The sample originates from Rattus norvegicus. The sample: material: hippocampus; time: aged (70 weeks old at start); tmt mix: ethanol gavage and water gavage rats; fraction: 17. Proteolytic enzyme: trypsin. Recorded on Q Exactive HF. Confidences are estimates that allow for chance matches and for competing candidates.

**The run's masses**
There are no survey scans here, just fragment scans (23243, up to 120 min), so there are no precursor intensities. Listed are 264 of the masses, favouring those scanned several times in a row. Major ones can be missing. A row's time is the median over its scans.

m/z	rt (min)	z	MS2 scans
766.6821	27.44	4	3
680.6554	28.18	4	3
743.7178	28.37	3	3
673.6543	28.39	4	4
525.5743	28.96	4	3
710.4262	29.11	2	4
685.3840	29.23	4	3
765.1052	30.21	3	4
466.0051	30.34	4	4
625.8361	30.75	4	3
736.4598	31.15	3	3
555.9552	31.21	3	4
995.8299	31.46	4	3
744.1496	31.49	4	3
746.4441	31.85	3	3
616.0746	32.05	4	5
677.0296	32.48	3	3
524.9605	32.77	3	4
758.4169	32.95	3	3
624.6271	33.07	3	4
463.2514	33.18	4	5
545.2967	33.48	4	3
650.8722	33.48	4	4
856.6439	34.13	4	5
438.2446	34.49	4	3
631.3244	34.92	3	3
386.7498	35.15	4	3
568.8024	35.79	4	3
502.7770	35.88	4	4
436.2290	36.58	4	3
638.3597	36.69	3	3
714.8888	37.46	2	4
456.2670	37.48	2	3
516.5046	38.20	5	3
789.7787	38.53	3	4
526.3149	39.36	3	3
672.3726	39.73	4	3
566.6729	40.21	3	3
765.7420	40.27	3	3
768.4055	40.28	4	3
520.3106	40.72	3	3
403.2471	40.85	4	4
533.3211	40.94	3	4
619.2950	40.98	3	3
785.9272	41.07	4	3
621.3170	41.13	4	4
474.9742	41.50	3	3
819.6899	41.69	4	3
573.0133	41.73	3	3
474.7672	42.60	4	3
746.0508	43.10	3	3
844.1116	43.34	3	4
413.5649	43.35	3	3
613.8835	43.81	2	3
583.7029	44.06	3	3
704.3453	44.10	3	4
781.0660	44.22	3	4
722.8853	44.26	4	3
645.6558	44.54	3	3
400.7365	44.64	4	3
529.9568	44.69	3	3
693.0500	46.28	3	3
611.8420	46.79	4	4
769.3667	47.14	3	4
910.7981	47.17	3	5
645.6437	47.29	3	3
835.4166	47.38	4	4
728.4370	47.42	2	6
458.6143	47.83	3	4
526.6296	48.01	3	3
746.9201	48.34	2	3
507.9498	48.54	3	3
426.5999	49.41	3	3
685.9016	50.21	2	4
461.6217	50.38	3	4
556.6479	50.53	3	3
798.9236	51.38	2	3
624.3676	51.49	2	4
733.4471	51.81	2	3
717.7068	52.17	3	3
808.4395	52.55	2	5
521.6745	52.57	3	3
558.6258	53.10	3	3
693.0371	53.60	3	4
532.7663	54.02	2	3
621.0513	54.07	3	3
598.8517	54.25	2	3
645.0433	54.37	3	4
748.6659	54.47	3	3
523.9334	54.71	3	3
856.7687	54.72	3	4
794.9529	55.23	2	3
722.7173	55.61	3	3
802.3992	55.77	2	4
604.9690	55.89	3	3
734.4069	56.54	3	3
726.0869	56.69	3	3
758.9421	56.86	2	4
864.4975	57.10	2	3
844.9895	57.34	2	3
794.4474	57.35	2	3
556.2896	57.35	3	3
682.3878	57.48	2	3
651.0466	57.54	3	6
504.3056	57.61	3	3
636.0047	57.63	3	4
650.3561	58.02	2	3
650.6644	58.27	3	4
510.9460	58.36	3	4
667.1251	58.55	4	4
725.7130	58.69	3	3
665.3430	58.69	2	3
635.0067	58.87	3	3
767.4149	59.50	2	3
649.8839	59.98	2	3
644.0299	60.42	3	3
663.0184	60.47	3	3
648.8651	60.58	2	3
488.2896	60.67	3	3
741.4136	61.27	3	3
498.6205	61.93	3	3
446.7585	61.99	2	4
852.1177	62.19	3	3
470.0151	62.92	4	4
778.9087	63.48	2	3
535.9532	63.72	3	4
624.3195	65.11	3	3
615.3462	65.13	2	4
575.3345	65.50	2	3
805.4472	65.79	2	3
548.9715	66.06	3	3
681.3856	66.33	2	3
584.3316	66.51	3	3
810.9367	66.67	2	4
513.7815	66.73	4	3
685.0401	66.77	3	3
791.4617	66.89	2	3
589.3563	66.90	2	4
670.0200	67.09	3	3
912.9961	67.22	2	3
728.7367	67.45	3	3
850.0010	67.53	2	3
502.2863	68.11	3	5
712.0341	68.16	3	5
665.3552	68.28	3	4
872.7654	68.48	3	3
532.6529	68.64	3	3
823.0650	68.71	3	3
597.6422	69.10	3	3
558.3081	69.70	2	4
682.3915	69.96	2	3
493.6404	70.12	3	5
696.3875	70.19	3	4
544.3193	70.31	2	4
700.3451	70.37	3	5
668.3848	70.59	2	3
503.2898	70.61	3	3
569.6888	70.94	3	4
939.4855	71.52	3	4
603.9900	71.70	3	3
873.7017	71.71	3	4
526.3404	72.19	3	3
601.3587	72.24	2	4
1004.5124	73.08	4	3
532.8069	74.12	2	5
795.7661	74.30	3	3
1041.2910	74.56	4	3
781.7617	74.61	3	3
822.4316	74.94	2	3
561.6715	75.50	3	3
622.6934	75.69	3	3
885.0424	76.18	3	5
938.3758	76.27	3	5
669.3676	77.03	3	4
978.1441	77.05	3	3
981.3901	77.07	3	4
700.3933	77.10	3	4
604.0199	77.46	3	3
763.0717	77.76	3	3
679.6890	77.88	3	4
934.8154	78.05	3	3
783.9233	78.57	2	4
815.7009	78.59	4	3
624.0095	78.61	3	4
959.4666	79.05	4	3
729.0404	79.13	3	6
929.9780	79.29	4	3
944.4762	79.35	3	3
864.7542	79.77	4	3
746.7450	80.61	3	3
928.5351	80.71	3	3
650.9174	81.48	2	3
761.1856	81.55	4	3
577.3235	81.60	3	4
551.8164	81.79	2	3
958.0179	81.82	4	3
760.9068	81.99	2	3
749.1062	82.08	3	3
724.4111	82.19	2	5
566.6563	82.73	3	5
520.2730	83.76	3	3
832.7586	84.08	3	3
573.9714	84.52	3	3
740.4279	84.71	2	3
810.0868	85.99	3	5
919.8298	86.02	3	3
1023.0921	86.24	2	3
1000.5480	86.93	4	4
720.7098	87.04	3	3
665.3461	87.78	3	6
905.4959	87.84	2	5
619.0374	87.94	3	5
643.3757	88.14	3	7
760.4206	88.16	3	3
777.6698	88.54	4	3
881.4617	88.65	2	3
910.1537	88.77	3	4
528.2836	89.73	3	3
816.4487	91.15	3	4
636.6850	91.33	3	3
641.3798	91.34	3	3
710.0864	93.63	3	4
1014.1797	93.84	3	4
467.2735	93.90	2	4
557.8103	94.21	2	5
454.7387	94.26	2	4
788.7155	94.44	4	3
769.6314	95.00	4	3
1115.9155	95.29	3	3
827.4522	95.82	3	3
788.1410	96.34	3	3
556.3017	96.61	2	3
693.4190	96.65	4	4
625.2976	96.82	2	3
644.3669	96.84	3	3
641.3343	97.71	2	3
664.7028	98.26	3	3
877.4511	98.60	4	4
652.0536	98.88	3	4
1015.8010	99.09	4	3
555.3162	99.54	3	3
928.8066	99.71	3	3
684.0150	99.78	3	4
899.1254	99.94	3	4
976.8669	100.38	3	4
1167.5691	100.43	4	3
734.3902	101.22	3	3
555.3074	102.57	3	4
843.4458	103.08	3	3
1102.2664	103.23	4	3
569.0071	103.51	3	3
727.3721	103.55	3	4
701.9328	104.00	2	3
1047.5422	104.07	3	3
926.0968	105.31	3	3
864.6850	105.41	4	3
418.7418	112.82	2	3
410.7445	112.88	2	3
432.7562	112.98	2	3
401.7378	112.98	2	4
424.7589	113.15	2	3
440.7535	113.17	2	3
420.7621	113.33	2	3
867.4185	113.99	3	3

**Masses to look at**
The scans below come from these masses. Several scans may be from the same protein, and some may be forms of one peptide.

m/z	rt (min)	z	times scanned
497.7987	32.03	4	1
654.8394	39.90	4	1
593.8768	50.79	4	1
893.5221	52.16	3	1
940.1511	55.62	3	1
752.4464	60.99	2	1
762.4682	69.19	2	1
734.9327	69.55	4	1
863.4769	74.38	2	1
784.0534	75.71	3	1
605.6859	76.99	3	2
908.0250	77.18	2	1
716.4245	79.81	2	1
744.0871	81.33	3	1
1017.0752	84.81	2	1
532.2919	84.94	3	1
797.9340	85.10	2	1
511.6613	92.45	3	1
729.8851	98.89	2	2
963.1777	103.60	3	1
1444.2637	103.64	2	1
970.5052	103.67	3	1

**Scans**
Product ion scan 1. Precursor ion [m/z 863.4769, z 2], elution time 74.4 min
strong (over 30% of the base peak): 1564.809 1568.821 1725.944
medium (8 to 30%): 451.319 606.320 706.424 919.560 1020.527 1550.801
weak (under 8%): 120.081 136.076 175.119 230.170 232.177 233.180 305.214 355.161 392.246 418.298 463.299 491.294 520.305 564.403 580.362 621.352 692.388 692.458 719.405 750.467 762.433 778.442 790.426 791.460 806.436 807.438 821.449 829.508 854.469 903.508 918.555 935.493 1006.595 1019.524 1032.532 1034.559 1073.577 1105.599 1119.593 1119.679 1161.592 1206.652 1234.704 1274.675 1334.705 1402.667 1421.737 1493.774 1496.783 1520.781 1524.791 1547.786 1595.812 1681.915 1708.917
Interpretation: (+304.21)-SQTAVNDVFTALR [99%]
Protein: Sec1 family domain containing 2 (Scfd2, Q5U2R9)
Peak identities:
- 120.081: imm. F
- 175.119: y1
- 305.214: tag ion
- 392.246: b1
- 520.305: b2
- 621.352: b3
- 692.388: b4
- 706.424: y6
- 791.460: b5
- 821.449: y7
- 854.469: precursor-H2O 2+
- 935.493: y8
- 1020.527: b7
- 1034.559: y9
- 1105.599: y10
- 1119.593: b8
- 1206.652: y11
- 1334.705: y12
- 1725.944: precursor

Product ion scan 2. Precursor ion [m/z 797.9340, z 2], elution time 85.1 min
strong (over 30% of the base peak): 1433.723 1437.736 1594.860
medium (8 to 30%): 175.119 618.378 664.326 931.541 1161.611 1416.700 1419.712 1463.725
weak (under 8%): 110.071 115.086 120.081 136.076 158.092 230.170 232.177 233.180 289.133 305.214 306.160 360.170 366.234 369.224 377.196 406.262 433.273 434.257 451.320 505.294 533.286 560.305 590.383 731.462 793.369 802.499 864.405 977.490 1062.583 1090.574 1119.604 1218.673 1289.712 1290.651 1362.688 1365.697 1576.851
Interpretation: (+304.21)-EALLAEMGVAMR [99%]
Protein: Kinesin-like protein KIF1A (Kif1a, F1M4A4)
Peak identities:
- 158.092: y1-NH3
- 175.119: y1
- 289.133: y2-NH3
- 305.214: tag ion
- 306.160: y2
- 360.170: y3-NH3
- 377.196: y3
- 406.262: a1
- 434.257: b1
- 505.294: b2
- 533.286: y5
- 590.383: a3
- 618.378: b3
- 664.326: y6
- 731.462: b4
- 793.369: y7
- 802.499: b5
- 864.405: y8
- 931.541: b6
- 977.490: y9
- 1062.583: b7
- 1090.574: y10
- 1119.604: b8
- 1161.611: y11
- 1218.673: b9
- 1289.712: b10
- 1594.860: precursor

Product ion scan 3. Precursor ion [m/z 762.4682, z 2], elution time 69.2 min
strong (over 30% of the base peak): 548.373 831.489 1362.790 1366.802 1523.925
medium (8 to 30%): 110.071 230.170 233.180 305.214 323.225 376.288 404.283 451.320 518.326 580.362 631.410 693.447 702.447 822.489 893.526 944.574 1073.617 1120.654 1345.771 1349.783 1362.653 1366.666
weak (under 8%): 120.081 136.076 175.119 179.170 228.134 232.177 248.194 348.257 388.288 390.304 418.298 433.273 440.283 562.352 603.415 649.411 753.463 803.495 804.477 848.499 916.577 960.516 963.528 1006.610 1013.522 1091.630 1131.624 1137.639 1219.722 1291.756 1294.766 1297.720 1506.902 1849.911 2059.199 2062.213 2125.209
Interpretation: (+304.21)-VNLAELEK(+304.21) [99%]
Protein: a variant or close relative of Disheveled-associated activator of morphogenesis 1 (Daam1, A0A8I6GM04)
Peak identities:
- 305.214: tag ion
- 376.288: a1
- 404.283: b1
- 451.320: y1
- 518.326: b2
- 562.352: y2-H2O
- 580.362: y2
- 603.415: a3
- 631.410: b3
- 693.447: y3
- 702.447: b4
- 753.463: precursor-H2O 2+
- 803.495: a5
- 804.477: y4-H2O
- 822.489: y4
- 831.489: b5
- 893.526: y5
- 916.577: a6
- 944.574: b6
- 1006.610: y6
- 1073.617: b7
- 1120.654: y7
- 1523.925: precursor

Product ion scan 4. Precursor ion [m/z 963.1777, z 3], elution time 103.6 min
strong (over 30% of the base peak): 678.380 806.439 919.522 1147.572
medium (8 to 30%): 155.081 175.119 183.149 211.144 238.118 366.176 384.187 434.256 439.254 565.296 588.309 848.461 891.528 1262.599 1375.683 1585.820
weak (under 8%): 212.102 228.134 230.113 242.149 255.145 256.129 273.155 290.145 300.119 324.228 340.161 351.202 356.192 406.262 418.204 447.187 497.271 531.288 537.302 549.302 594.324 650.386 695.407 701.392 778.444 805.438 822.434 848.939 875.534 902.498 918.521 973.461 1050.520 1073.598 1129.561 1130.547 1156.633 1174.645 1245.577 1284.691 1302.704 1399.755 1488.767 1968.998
Interpretation: (+304.21)-EMIQLPGTQPILDPSDFLGLQDR [99%]
Protein: NADPH:adrenodoxin oxidoreductase, mitochondrial (Fdxr, P56522)
Peak identities:
- 155.081: int(PG)
- 175.119: y1
- 183.149: int(LP-CO)
- 211.144: int(LP)
- 212.102: int(TQ-H2O)
- 230.113: int(TQ)
- 238.118: int(PGT-H2O)
- 242.149: int(IQ)
- 256.129: int(PGT)
- 290.145: y2
- 300.119: int(DPS)
- 324.228: int(PIL)
- 351.202: y6 2+
- 384.187: int(PGTQ)
- 406.262: a1
- 418.204: y3
- 434.256: b1
- 439.254: int(PILD)
- 447.187: int(PSDF)
- 531.288: y4
- 537.302: a2
- 565.296: b2
- 588.309: y5
- 594.324: int(PGTQPI)
- 650.386: a3
- 678.380: b3
- 701.392: y6
- 778.444: a4
- 806.439: b4
- 848.461: y7
- 891.528: a5
- 902.498: b5-NH3
- 919.522: b5
- 1050.520: y9
- 1073.598: b7
- 1129.561: y10-H2O
- 1130.547: y10-NH3
- 1147.572: y10
- 1156.633: b8-H2O
- 1174.645: b8
- 1245.577: y11-NH3
- 1262.599: y11
- 1284.691: b9-H2O
- 1302.704: b9
- 1375.683: y12
- 1399.755: b10
- 1488.767: y13
- 1585.820: y14
- 1968.998: y18

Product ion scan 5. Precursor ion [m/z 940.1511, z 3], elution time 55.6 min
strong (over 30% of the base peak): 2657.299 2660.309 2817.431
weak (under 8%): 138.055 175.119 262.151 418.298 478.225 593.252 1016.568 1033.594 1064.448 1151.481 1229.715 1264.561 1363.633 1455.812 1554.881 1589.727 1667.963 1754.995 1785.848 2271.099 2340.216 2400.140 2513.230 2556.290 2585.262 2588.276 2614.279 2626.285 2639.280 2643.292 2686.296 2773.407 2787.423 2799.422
Interpretation: (+304.21)-LETTQRPVPEVLSPASSEDSESR [99%]
Protein: Kinesin-like protein KIF1A (Kif1a, F1M4A4)
Peak identities:
- 175.119: y1
- 262.151: y2
- 418.298: b1
- 478.225: y4
- 593.252: y5
- 1016.568: b6-NH3
- 1033.594: b6
- 1064.448: y10
- 1151.481: y11
- 1229.715: b8
- 1264.561: y12
- 1363.633: y13
- 1455.812: b10
- 1554.881: b11
- 1589.727: y15
- 1667.963: b12
- 1754.995: b13
- 1785.848: y17

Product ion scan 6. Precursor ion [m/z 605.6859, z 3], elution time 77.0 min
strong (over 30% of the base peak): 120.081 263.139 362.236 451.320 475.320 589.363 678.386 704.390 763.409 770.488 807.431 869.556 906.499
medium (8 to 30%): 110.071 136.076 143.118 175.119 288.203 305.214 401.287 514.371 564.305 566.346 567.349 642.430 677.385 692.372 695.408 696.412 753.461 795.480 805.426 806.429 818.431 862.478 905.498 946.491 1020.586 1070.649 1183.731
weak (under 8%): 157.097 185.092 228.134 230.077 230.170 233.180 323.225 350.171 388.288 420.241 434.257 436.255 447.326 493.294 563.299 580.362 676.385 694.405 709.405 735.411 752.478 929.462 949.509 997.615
Interpretation: (+304.21)-GLNDNQVQQLLLR [99%]
Protein: ARFGEF family member 3 (Arfgef3, A0A8I5ZMK5)
Peak identities:
- 175.119: y1
- 288.203: y2
- 305.214: tag ion
- 362.236: b1
- 401.287: y3
- 447.326: a2
- 475.320: b2
- 514.371: y4
- 589.363: b3
- 642.430: y5
- 704.390: b4
- 753.461: y6-NH3
- 770.488: y6
- 818.431: b5
- 869.556: y7
- 929.462: b6-NH3
- 946.491: b6
- 997.615: y8

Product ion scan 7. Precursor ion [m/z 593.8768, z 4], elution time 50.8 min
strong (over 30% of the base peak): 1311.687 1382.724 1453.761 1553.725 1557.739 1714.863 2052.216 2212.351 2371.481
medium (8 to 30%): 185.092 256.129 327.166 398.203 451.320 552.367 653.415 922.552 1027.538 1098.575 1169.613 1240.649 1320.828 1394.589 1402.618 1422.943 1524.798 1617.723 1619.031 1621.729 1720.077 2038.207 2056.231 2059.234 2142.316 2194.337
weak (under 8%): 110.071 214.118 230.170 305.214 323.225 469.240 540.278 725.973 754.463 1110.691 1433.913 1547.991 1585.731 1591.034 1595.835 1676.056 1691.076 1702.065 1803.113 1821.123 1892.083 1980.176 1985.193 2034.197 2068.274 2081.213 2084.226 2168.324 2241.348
Interpretation: (+304.21)-K(+304.21)FSRPLLPATTTK(+304.21) [90%]
Protein: Pleckstrin and Sec7 domain containing 3 (Psd3, A0A8I5Y8H6)
Peak identities:
- 305.214: tag ion
- 451.320: y1
- 552.367: y2
- 653.415: y3
- 725.973: b7 2+
- 754.463: y4
- 922.552: y6
- 1110.691: b4-NH3
- 1320.828: b6-NH3
- 1433.913: b7-NH3
- 1547.991: b8
- 1591.034: a9
- 1619.031: b9
- 1702.065: b10-H2O
- 1720.077: b10
- 1803.113: b11-H2O
- 1821.123: b11

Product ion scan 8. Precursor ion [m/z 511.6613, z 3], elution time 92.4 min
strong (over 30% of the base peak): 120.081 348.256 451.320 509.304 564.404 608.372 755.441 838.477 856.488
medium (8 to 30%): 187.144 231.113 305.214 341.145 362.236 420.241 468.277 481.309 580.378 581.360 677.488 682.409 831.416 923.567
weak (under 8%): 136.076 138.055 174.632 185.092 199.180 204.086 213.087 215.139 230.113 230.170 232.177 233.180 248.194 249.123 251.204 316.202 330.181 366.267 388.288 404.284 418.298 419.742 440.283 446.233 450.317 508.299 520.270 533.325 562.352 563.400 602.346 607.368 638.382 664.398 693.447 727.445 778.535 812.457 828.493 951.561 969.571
Interpretation: (+304.21)-GFVFTLIK(+304.21) [99%]
Protein: Dedicator of cytokinesis 7 (Dock7, A0A8I6ACL2)
Peak identities:
- 120.081: imm. F
- 187.144: int(TL-CO)
- 215.139: int(TL)
- 231.113: int(FT-H2O)
- 249.123: int(FT)
- 305.214: tag ion
- 362.236: b1
- 451.320: y1
- 481.309: a2
- 509.304: b2
- 564.404: y2
- 580.378: a3
- 608.372: b3
- 677.488: y3
- 727.445: a4
- 755.441: b4
- 778.535: y4
- 828.493: a5
- 838.477: b5-H2O
- 856.488: b5
- 951.561: b6-H2O
- 969.571: b6

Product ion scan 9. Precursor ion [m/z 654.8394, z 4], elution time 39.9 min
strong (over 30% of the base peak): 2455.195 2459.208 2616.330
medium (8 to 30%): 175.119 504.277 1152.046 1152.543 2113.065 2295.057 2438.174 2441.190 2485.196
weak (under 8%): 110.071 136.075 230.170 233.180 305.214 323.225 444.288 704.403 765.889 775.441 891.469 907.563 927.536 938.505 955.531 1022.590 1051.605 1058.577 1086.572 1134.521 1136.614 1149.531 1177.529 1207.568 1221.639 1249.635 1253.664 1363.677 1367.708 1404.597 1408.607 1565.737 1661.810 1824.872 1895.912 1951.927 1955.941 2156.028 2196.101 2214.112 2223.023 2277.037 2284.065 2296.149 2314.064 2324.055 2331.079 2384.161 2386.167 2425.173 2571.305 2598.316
Interpretation: (+304.21)-RPYAYMYNSDK(+304.21)DTVER [99%]
Protein: Kinesin-like protein KIF1A (Kif1a, F1M4A4)
Peak identities:
- 136.075: imm. Y
- 175.119: y1
- 305.214: tag ion
- 504.277: y4
- 704.403: b3-NH3
- 765.889: y10 2+
- 775.441: b4-NH3
- 927.536: a5
- 938.505: b5-NH3
- 955.531: b5
- 1051.605: y6
- 1058.577: a6
- 1086.572: b6
- 1221.639: a7
- 1249.635: b7
- 1253.664: y8
- 1363.677: b8
- 1367.708: y9
- 1565.737: b10
- 1661.810: y11
- 1824.872: y12
- 1895.912: y13
- 2113.065: b12
- 2156.028: y15
- 2196.101: b13-H2O
- 2214.112: b13
- 2296.149: b14-NH3
- 2616.330: precursor

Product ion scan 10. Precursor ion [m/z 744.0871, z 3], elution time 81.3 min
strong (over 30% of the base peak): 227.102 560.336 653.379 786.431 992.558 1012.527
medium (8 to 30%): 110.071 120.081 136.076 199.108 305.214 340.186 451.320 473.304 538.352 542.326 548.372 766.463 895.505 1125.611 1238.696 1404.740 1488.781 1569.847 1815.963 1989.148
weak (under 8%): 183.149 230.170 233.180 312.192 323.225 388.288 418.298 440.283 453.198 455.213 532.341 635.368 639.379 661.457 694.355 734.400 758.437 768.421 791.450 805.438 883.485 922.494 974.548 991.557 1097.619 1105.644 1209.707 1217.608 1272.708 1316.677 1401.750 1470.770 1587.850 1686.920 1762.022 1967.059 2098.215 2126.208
Interpretation: (+304.21)-PASPEPELLPELDSK(+304.21) [99%]
Protein: Kinesin-like protein KIF1A (Kif1a, F1M4A4)
Peak identities:
- 199.108: int(PE-CO)
- 227.102: int(PE)
- 305.214: tag ion
- 340.186: int(PEL)
- 451.320: y1
- 453.198: int(PEPE)
- 455.213: int(PELD)
- 473.304: b2
- 532.341: a3
- 538.352: y2
- 542.326: b3-H2O
- 560.336: b3
- 635.368: y3-H2O
- 639.379: b4-H2O
- 653.379: y3
- 758.437: a5
- 766.463: y4
- 768.421: b5-H2O
- 786.431: b5
- 883.485: b6
- 895.505: y5
- 974.548: y6-H2O
- 992.558: y6
- 1012.527: b7
- 1097.619: a8
- 1105.644: y7
- 1125.611: b8
- 1238.696: b9

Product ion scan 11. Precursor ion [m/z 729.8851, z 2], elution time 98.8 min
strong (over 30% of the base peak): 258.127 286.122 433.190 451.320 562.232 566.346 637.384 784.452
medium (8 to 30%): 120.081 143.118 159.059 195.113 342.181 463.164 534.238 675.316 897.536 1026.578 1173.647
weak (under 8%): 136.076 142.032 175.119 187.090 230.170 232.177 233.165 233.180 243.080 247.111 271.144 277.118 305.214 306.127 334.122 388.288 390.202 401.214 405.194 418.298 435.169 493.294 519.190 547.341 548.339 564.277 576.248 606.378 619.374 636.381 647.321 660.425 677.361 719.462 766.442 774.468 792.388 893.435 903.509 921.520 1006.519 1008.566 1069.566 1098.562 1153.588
Interpretation: unassigned

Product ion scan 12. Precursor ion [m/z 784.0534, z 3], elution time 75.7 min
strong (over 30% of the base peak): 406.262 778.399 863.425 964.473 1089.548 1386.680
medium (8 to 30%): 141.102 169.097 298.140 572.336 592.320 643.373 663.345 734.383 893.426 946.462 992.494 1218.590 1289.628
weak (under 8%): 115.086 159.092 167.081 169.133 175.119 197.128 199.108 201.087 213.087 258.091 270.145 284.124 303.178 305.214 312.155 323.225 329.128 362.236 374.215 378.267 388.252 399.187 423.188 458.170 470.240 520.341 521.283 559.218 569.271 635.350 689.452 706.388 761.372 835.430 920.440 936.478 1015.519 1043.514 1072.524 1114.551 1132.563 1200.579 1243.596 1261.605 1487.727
Interpretation: (+304.21)-TPC(+57.02)AETPAEPVDWAFAQR [99%]
Protein: Kinesin-like protein KIF1A (Kif1a, F1M4A4)
Peak identities:
- 141.102: int(PA-CO)
- 159.092: imm. W
- 169.097: int(PA)
- 169.133: int(PV-CO)
- 175.119: y1
- 197.128: int(PV)
- 199.108: int(TP)
- 201.087: int(AE)
- 258.091: int(PC(+57.02))
- 270.145: int(TPA)
- 298.140: int(PAE)
- 303.178: y2
- 305.214: tag ion
- 312.155: int(PVD)
- 329.128: int(PC(+57.02)A)
- 374.215: y3
- 378.267: a1
- 399.187: int(AETP)
- 406.262: b1
- 458.170: int(PC(+57.02)AE)
- 521.283: y4
- 559.218: int(PC(+57.02)AET)
- 569.271: int(PVDWA)
- 592.320: y5
- 635.350: a3
- 663.345: b3
- 706.388: a4
- 734.383: b4
- 761.372: y6-NH3
- 778.399: y6
- 835.430: a5
- 863.425: b5
- 893.426: y7
- 936.478: a6
- 946.462: b6-H2O
- 964.473: b6
- 992.494: y8
- 1043.514: b7-H2O
- 1072.524: y9-NH3
- 1089.548: y9
- 1114.551: b8-H2O
- 1132.563: b8
- 1200.579: y10-H2O
- 1218.590: y10
- 1243.596: b9-H2O
- 1261.605: b9
- 1289.628: y11
- 1386.680: y12
- 1487.727: y13

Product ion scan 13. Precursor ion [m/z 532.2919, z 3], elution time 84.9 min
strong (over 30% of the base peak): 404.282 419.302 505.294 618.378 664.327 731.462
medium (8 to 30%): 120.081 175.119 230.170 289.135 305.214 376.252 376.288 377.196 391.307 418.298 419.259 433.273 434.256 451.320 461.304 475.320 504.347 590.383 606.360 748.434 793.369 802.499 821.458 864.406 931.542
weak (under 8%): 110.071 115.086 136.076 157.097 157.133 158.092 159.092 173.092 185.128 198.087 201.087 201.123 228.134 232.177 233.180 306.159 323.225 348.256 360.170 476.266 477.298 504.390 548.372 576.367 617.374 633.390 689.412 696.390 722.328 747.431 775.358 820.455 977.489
Same neutral mass as scan 2, in a different charge state and at about the same time. The peaks in common include that scan's b6, y1, y2, y3, y6, y7, y8 and y9.
Interpretation: (+304.21)-EALLAEMGVAMR [99%]
Protein: Kinesin-like protein KIF1A (Kif1a, F1M4A4)
Peak identities:
- 157.097: int(GV)
- 157.133: int(AL-CO)
- 158.092: y1-NH3
- 173.092: int(AE-CO)
- 175.119: y1
- 185.128: int(AL)
- 201.087: int(AE)
- 228.134: int(GVA)
- 289.135: y2-NH3
- 305.214: tag ion
- 306.159: y2
- 360.170: y3-NH3
- 377.196: y3
- 434.256: b1
- 476.266: y4
- 477.298: a2
- 505.294: b2
- 590.383: a3
- 618.378: b3
- 664.327: y6
- 731.462: b4
- 775.358: y7-H2O
- 793.369: y7
- 802.499: b5
- 864.406: y8
- 931.542: b6
- 977.489: y9

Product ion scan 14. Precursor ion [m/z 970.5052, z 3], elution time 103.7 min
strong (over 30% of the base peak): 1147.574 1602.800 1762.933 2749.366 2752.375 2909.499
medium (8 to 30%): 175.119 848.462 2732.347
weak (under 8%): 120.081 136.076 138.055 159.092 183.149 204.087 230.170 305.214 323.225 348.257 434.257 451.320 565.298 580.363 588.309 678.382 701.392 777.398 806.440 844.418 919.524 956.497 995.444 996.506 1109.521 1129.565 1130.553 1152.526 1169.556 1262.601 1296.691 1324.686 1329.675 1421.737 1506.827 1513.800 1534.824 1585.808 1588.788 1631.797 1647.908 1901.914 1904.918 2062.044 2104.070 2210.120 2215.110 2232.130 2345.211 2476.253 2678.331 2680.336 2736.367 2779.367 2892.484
Interpretation: unknown

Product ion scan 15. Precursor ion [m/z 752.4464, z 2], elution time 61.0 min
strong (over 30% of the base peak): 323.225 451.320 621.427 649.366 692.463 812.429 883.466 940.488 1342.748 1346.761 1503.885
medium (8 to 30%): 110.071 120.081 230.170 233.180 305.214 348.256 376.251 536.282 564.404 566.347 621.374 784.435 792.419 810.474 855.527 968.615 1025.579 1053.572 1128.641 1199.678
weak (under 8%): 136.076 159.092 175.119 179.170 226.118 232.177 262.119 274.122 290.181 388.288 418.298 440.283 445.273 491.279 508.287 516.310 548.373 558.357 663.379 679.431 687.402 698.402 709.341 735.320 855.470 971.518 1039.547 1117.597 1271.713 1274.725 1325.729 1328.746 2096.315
Interpretation: (+304.21)-AC(+57.02)LYAGIK(+304.21) [99%]
Protein: Glutamine synthetase (Glul, P09606)
Peak identities:
- 136.076: imm. Y
- 274.122: int(C(+57.02)L)
- 305.214: tag ion
- 348.256: a1
- 376.251: b1
- 451.320: y1
- 508.287: a2
- 536.282: b2
- 564.404: y2
- 621.374: a3
- 621.427: y3
- 649.366: b3
- 692.463: y4
- 784.435: a4
- 812.429: b4
- 855.470: a5
- 855.527: y5
- 883.466: b5
- 940.488: b6
- 968.615: y6
- 1025.579: a7
- 1053.572: b7
- 1128.641: y7
- 1503.885: precursor

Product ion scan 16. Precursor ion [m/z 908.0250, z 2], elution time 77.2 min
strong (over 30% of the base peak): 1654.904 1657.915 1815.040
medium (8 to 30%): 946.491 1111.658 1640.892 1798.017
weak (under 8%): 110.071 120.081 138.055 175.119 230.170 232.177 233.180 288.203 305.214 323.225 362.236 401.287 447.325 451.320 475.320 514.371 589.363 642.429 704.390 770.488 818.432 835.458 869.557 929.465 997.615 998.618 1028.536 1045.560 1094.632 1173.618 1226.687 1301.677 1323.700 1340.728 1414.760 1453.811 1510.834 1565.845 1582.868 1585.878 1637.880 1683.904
The same neutral mass as scan 6, at another charge and at about the same time. Recurring here: that scan's y1, y2, y3, y4, y5, y6, y7 and y8.
Interpretation: (+304.21)-GLNDNQVQQLLLR [99%]
Protein: ARFGEF family member 3 (Arfgef3, A0A8I5ZMK5)
Peak identities:
- 175.119: y1
- 288.203: y2
- 305.214: tag ion
- 362.236: b1
- 401.287: y3
- 447.325: a2
- 475.320: b2
- 514.371: y4
- 589.363: b3
- 642.429: y5
- 704.390: b4
- 770.488: y6
- 818.432: b5
- 869.557: y7
- 929.465: b6-NH3
- 946.491: b6
- 997.615: y8
- 998.618: y8 iso1
- 1028.536: b7-NH3
- 1045.560: b7
- 1094.632: y9-NH3
- 1111.658: y9
- 1173.618: b8
- 1226.687: y10
- 1301.677: b9
- 1323.700: y11-NH3
- 1340.728: y11
- 1414.760: b10
- 1453.811: y12
- 1815.040: precursor

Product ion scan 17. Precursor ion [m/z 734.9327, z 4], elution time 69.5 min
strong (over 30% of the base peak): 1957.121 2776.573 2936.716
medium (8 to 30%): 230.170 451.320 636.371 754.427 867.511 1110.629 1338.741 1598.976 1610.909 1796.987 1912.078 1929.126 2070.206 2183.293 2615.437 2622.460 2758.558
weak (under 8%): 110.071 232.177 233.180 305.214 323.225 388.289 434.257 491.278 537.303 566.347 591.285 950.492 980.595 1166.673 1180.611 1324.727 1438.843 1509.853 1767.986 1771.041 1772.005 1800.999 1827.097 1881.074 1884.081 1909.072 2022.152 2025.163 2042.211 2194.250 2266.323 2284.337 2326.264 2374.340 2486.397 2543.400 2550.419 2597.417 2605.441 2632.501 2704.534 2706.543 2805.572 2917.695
Interpretation: (+304.21)-EK(+304.21)EDLDK(+304.21)WILTSDK(+304.21) [99%]
Protein: Complex I intermediate-associated protein 30, mitochondrial (Ndufaf1, A6HPG9)
Peak identities:
- 305.214: tag ion
- 434.257: b1
- 451.320: y1
- 566.347: y2
- 754.427: y4
- 867.511: y5
- 980.595: y6
- 1110.629: b4
- 1166.673: y7
- 1338.741: b6
- 1598.976: y8
- 1771.041: b7
- 1827.097: y10
- 1929.126: a8
- 1957.121: b8
- 2042.211: a9
- 2070.206: b9
- 2183.293: b10
- 2266.323: b11-H2O
- 2284.337: b11
- 2486.397: b13
- 2936.716: precursor

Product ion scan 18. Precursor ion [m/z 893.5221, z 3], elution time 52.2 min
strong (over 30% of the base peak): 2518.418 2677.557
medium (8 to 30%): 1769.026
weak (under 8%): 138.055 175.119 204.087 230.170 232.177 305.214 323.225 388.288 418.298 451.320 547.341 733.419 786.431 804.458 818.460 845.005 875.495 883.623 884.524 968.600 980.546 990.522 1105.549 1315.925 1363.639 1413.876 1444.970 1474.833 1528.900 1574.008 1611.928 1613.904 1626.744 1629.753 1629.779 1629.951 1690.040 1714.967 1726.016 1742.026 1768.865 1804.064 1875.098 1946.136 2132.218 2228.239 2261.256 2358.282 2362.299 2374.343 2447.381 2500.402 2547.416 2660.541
Interpretation: (+304.21)-LEWAADDEEK(+304.21)K(+304.21)K(+304.21) [90%]
Protein: Pleckstrin and Sec7 domain containing 3 (Psd3, A0A8I5Y8H6)
Peak identities:
- 305.214: tag ion
- 418.298: b1
- 451.320: y1
- 547.341: b2
- 733.419: b3
- 804.458: b4
- 875.495: b5
- 883.623: y2
- 990.522: b6
- 1105.549: b7
- 1315.925: y3
- 1363.639: b9
- 1444.970: y4
- 1574.008: y5
- 1804.064: y7
- 1875.098: y8
- 1946.136: y9
- 2132.218: y10
- 2228.239: b11
- 2261.256: y11

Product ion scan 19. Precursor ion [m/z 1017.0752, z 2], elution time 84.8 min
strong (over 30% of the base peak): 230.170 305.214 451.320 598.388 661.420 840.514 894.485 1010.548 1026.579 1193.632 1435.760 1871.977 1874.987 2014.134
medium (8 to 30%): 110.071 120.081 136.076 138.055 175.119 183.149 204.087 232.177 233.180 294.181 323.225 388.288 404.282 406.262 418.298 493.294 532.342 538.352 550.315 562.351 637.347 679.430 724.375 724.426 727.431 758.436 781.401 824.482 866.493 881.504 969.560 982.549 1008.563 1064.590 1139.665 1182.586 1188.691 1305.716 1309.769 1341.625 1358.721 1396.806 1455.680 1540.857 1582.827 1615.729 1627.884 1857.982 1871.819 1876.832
Interpretation: (+304.21)-TSGSSGLLGELEFK(+304.21) [99%]
Protein: ARFGEF family member 3 (Arfgef3, A0A8I5ZMK5)
Peak identities:
- 120.081: imm. F
- 305.214: tag ion
- 406.262: b1
- 451.320: y1
- 493.294: b2
- 550.315: b3
- 598.388: y2
- 637.347: b4
- 724.375: b5
- 727.431: y3
- 781.401: b6
- 840.514: y4
- 866.493: a7
- 894.485: b7
- 969.560: y5
- 1008.563: precursor-NH3 2+
- 1026.579: y6
- 1064.590: b9
- 1139.665: y7
- 1193.632: b10
- 1309.769: y9
- 1396.806: y10
- 1435.760: b12
- 1540.857: y12
- 1582.827: b13
- 1627.884: y13

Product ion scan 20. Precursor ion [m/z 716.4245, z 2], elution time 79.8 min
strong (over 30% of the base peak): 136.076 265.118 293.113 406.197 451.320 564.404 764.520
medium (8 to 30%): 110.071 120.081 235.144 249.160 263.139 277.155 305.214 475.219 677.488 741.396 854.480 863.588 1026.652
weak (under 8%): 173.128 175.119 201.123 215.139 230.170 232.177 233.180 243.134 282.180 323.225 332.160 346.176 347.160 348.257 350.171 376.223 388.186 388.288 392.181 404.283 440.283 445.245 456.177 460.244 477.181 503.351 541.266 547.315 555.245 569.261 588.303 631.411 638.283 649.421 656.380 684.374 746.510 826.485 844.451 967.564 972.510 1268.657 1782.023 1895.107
Interpretation: YEIYVSILK(+304.21) [99%]
Protein: Pleckstrin and Sec7 domain containing 3 (Psd3, A0A8I5Y8H6)
Peak identities:
- 136.076: imm. Y
- 173.128: int(SI-CO)
- 201.123: int(SI)
- 215.139: int(EI-CO)
- 235.144: int(YV-CO)
- 243.134: int(EI)
- 249.160: int(IY-CO)
- 263.139: int(YV)
- 265.118: a2
- 277.155: int(IY)
- 293.113: b2
- 305.214: tag ion
- 332.160: int(YVS-H2O)
- 350.171: int(YVS)
- 376.223: int(IYV)
- 388.186: b3-H2O
- 406.197: b3
- 451.320: y1
- 541.266: a4
- 564.404: y2
- 569.261: b4
- 677.488: y3
- 746.510: y4-H2O
- 764.520: y4
- 863.588: y5
- 1026.652: y6

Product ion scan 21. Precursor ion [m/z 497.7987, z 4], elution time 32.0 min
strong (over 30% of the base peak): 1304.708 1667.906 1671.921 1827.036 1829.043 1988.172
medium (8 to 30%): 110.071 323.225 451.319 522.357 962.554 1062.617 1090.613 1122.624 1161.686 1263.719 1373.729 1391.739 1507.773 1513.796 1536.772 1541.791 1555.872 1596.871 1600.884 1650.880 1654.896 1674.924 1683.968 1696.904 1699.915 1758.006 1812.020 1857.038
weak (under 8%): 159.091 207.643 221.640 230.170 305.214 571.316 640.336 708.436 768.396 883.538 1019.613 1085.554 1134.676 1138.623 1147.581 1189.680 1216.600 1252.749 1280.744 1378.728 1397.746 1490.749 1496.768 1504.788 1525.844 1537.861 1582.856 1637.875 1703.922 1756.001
Interpretation: (+304.21)-K(+304.21)EREEWAK(+304.21) [90%]
Protein: Cytochrome b-c1 complex subunit 7 (Uqcrb, K3W4V0)
Peak identities:
- 159.091: imm. W
- 305.214: tag ion
- 451.319: y1
- 522.357: y2
- 708.436: y3
- 1122.624: y6
- 1134.676: b4-NH3
- 1252.749: a5
- 1263.719: b5-NH3
- 1280.744: b5
- 1537.861: b7
- 1988.172: precursor

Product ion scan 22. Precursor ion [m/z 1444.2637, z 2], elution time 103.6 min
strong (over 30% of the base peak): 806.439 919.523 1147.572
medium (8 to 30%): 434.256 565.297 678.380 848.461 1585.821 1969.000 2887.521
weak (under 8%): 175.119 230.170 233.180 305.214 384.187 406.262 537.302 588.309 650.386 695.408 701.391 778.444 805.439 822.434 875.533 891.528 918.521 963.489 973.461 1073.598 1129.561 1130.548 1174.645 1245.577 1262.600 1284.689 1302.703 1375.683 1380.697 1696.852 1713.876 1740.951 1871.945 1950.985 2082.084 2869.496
The same neutral mass as scan 4, in a different charge state and at about the same time. The peaks in common include that scan's y5, y6, y7, y10, y11, y12, y14 and y18.
Interpretation: (+304.21)-EMIQLPGTQPILDPSDFLGLQDR [99%]
Protein: NADPH:adrenodoxin oxidoreductase, mitochondrial (Fdxr, P56522)
Peak identities:
- 175.119: y1
- 305.214: tag ion
- 384.187: int(PGTQ)
- 406.262: a1
- 434.256: b1
- 537.302: a2
- 565.297: b2
- 588.309: y5
- 650.386: a3
- 678.380: b3
- 701.391: y6
- 778.444: a4
- 806.439: b4
- 848.461: y7
- 891.528: a5
- 919.523: b5
- 963.489: y8
- 1073.598: b7
- 1129.561: y10-H2O
- 1130.548: y10-NH3
- 1147.572: y10
- 1174.645: b8
- 1245.577: y11-NH3
- 1262.600: y11
- 1284.689: b9-H2O
- 1302.703: b9
- 1375.683: y12
- 1585.821: y14
- 1696.852: y15-NH3
- 1713.876: y15
- 1740.951: b13
- 1871.945: y17
- 1950.985: y18-H2O
- 1969.000: y18
- 2082.084: y19
- 2887.521: precursor

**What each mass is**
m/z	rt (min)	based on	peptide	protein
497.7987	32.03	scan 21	(+304.21)-K(+304.21)EREEWAK(+304.21)	Uqcrb
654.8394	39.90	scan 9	(+304.21)-RPYAYMYNSDK(+304.21)DTVER	Kif1a
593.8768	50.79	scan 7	(+304.21)-K(+304.21)FSRPLLPATTTK(+304.21)	Psd3
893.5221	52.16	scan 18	(+304.21)-LEWAADDEEK(+304.21)K(+304.21)K(+304.21)	Psd3
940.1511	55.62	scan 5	(+304.21)-LETTQRPVPEVLSPASSEDSESR	Kif1a
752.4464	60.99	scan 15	(+304.21)-AC(+57.02)LYAGIK(+304.21)	Glul
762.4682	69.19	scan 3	(+304.21)-VNLAELEK(+304.21)	a variant or close relative of Daam1
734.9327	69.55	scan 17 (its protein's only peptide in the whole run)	(+304.21)-EK(+304.21)EDLDK(+304.21)WILTSDK(+304.21)	Ndufaf1 (rests on one peptide)
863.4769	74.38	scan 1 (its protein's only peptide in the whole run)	(+304.21)-SQTAVNDVFTALR	Scfd2 (rests on one peptide)
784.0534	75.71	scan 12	(+304.21)-TPC(+57.02)AETPAEPVDWAFAQR	Kif1a
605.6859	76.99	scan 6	(+304.21)-GLNDNQVQQLLLR	Arfgef3
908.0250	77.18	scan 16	(+304.21)-GLNDNQVQQLLLR	Arfgef3
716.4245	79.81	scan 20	YEIYVSILK(+304.21)	Psd3
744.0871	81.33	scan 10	(+304.21)-PASPEPELLPELDSK(+304.21)	Kif1a
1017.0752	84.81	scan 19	(+304.21)-TSGSSGLLGELEFK(+304.21)	Arfgef3
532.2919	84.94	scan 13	(+304.21)-EALLAEMGVAMR	Kif1a
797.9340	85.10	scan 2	(+304.21)-EALLAEMGVAMR	Kif1a
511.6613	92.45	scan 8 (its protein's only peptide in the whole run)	(+304.21)-GFVFTLIK(+304.21)	Dock7 (rests on one peptide)
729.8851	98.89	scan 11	no label	-
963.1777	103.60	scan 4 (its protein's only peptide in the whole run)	(+304.21)-EMIQLPGTQPILDPSDFLGLQDR	Fdxr (rests on one peptide)
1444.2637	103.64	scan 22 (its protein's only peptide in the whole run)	(+304.21)-EMIQLPGTQPILDPSDFLGLQDR	Fdxr (rests on one peptide)
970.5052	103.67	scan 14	no label	-

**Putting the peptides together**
- Scans 2, 5, 9, 10, 12 and 13: 5 peptides of Kinesin-like protein KIF1A (Kif1a, F1M4A4). These scans cover residues 475-486, 616-633, 1418-1440, 1547-1561 and 1618-1633 of its 1707 residues.
- Scans 6, 16 and 19: 2 peptides of ARFGEF family member 3 (Arfgef3, A0A8I5ZMK5). These scans cover residues 445-457 and 1043-1056 of its 2171 residues.
- Scans 7, 18 and 20: 3 peptides of Pleckstrin and Sec7 domain containing 3 (Psd3, A0A8I5Y8H6). These scans cover residues 984-995, 1162-1174 and 1229-1237 of its 1296 residues.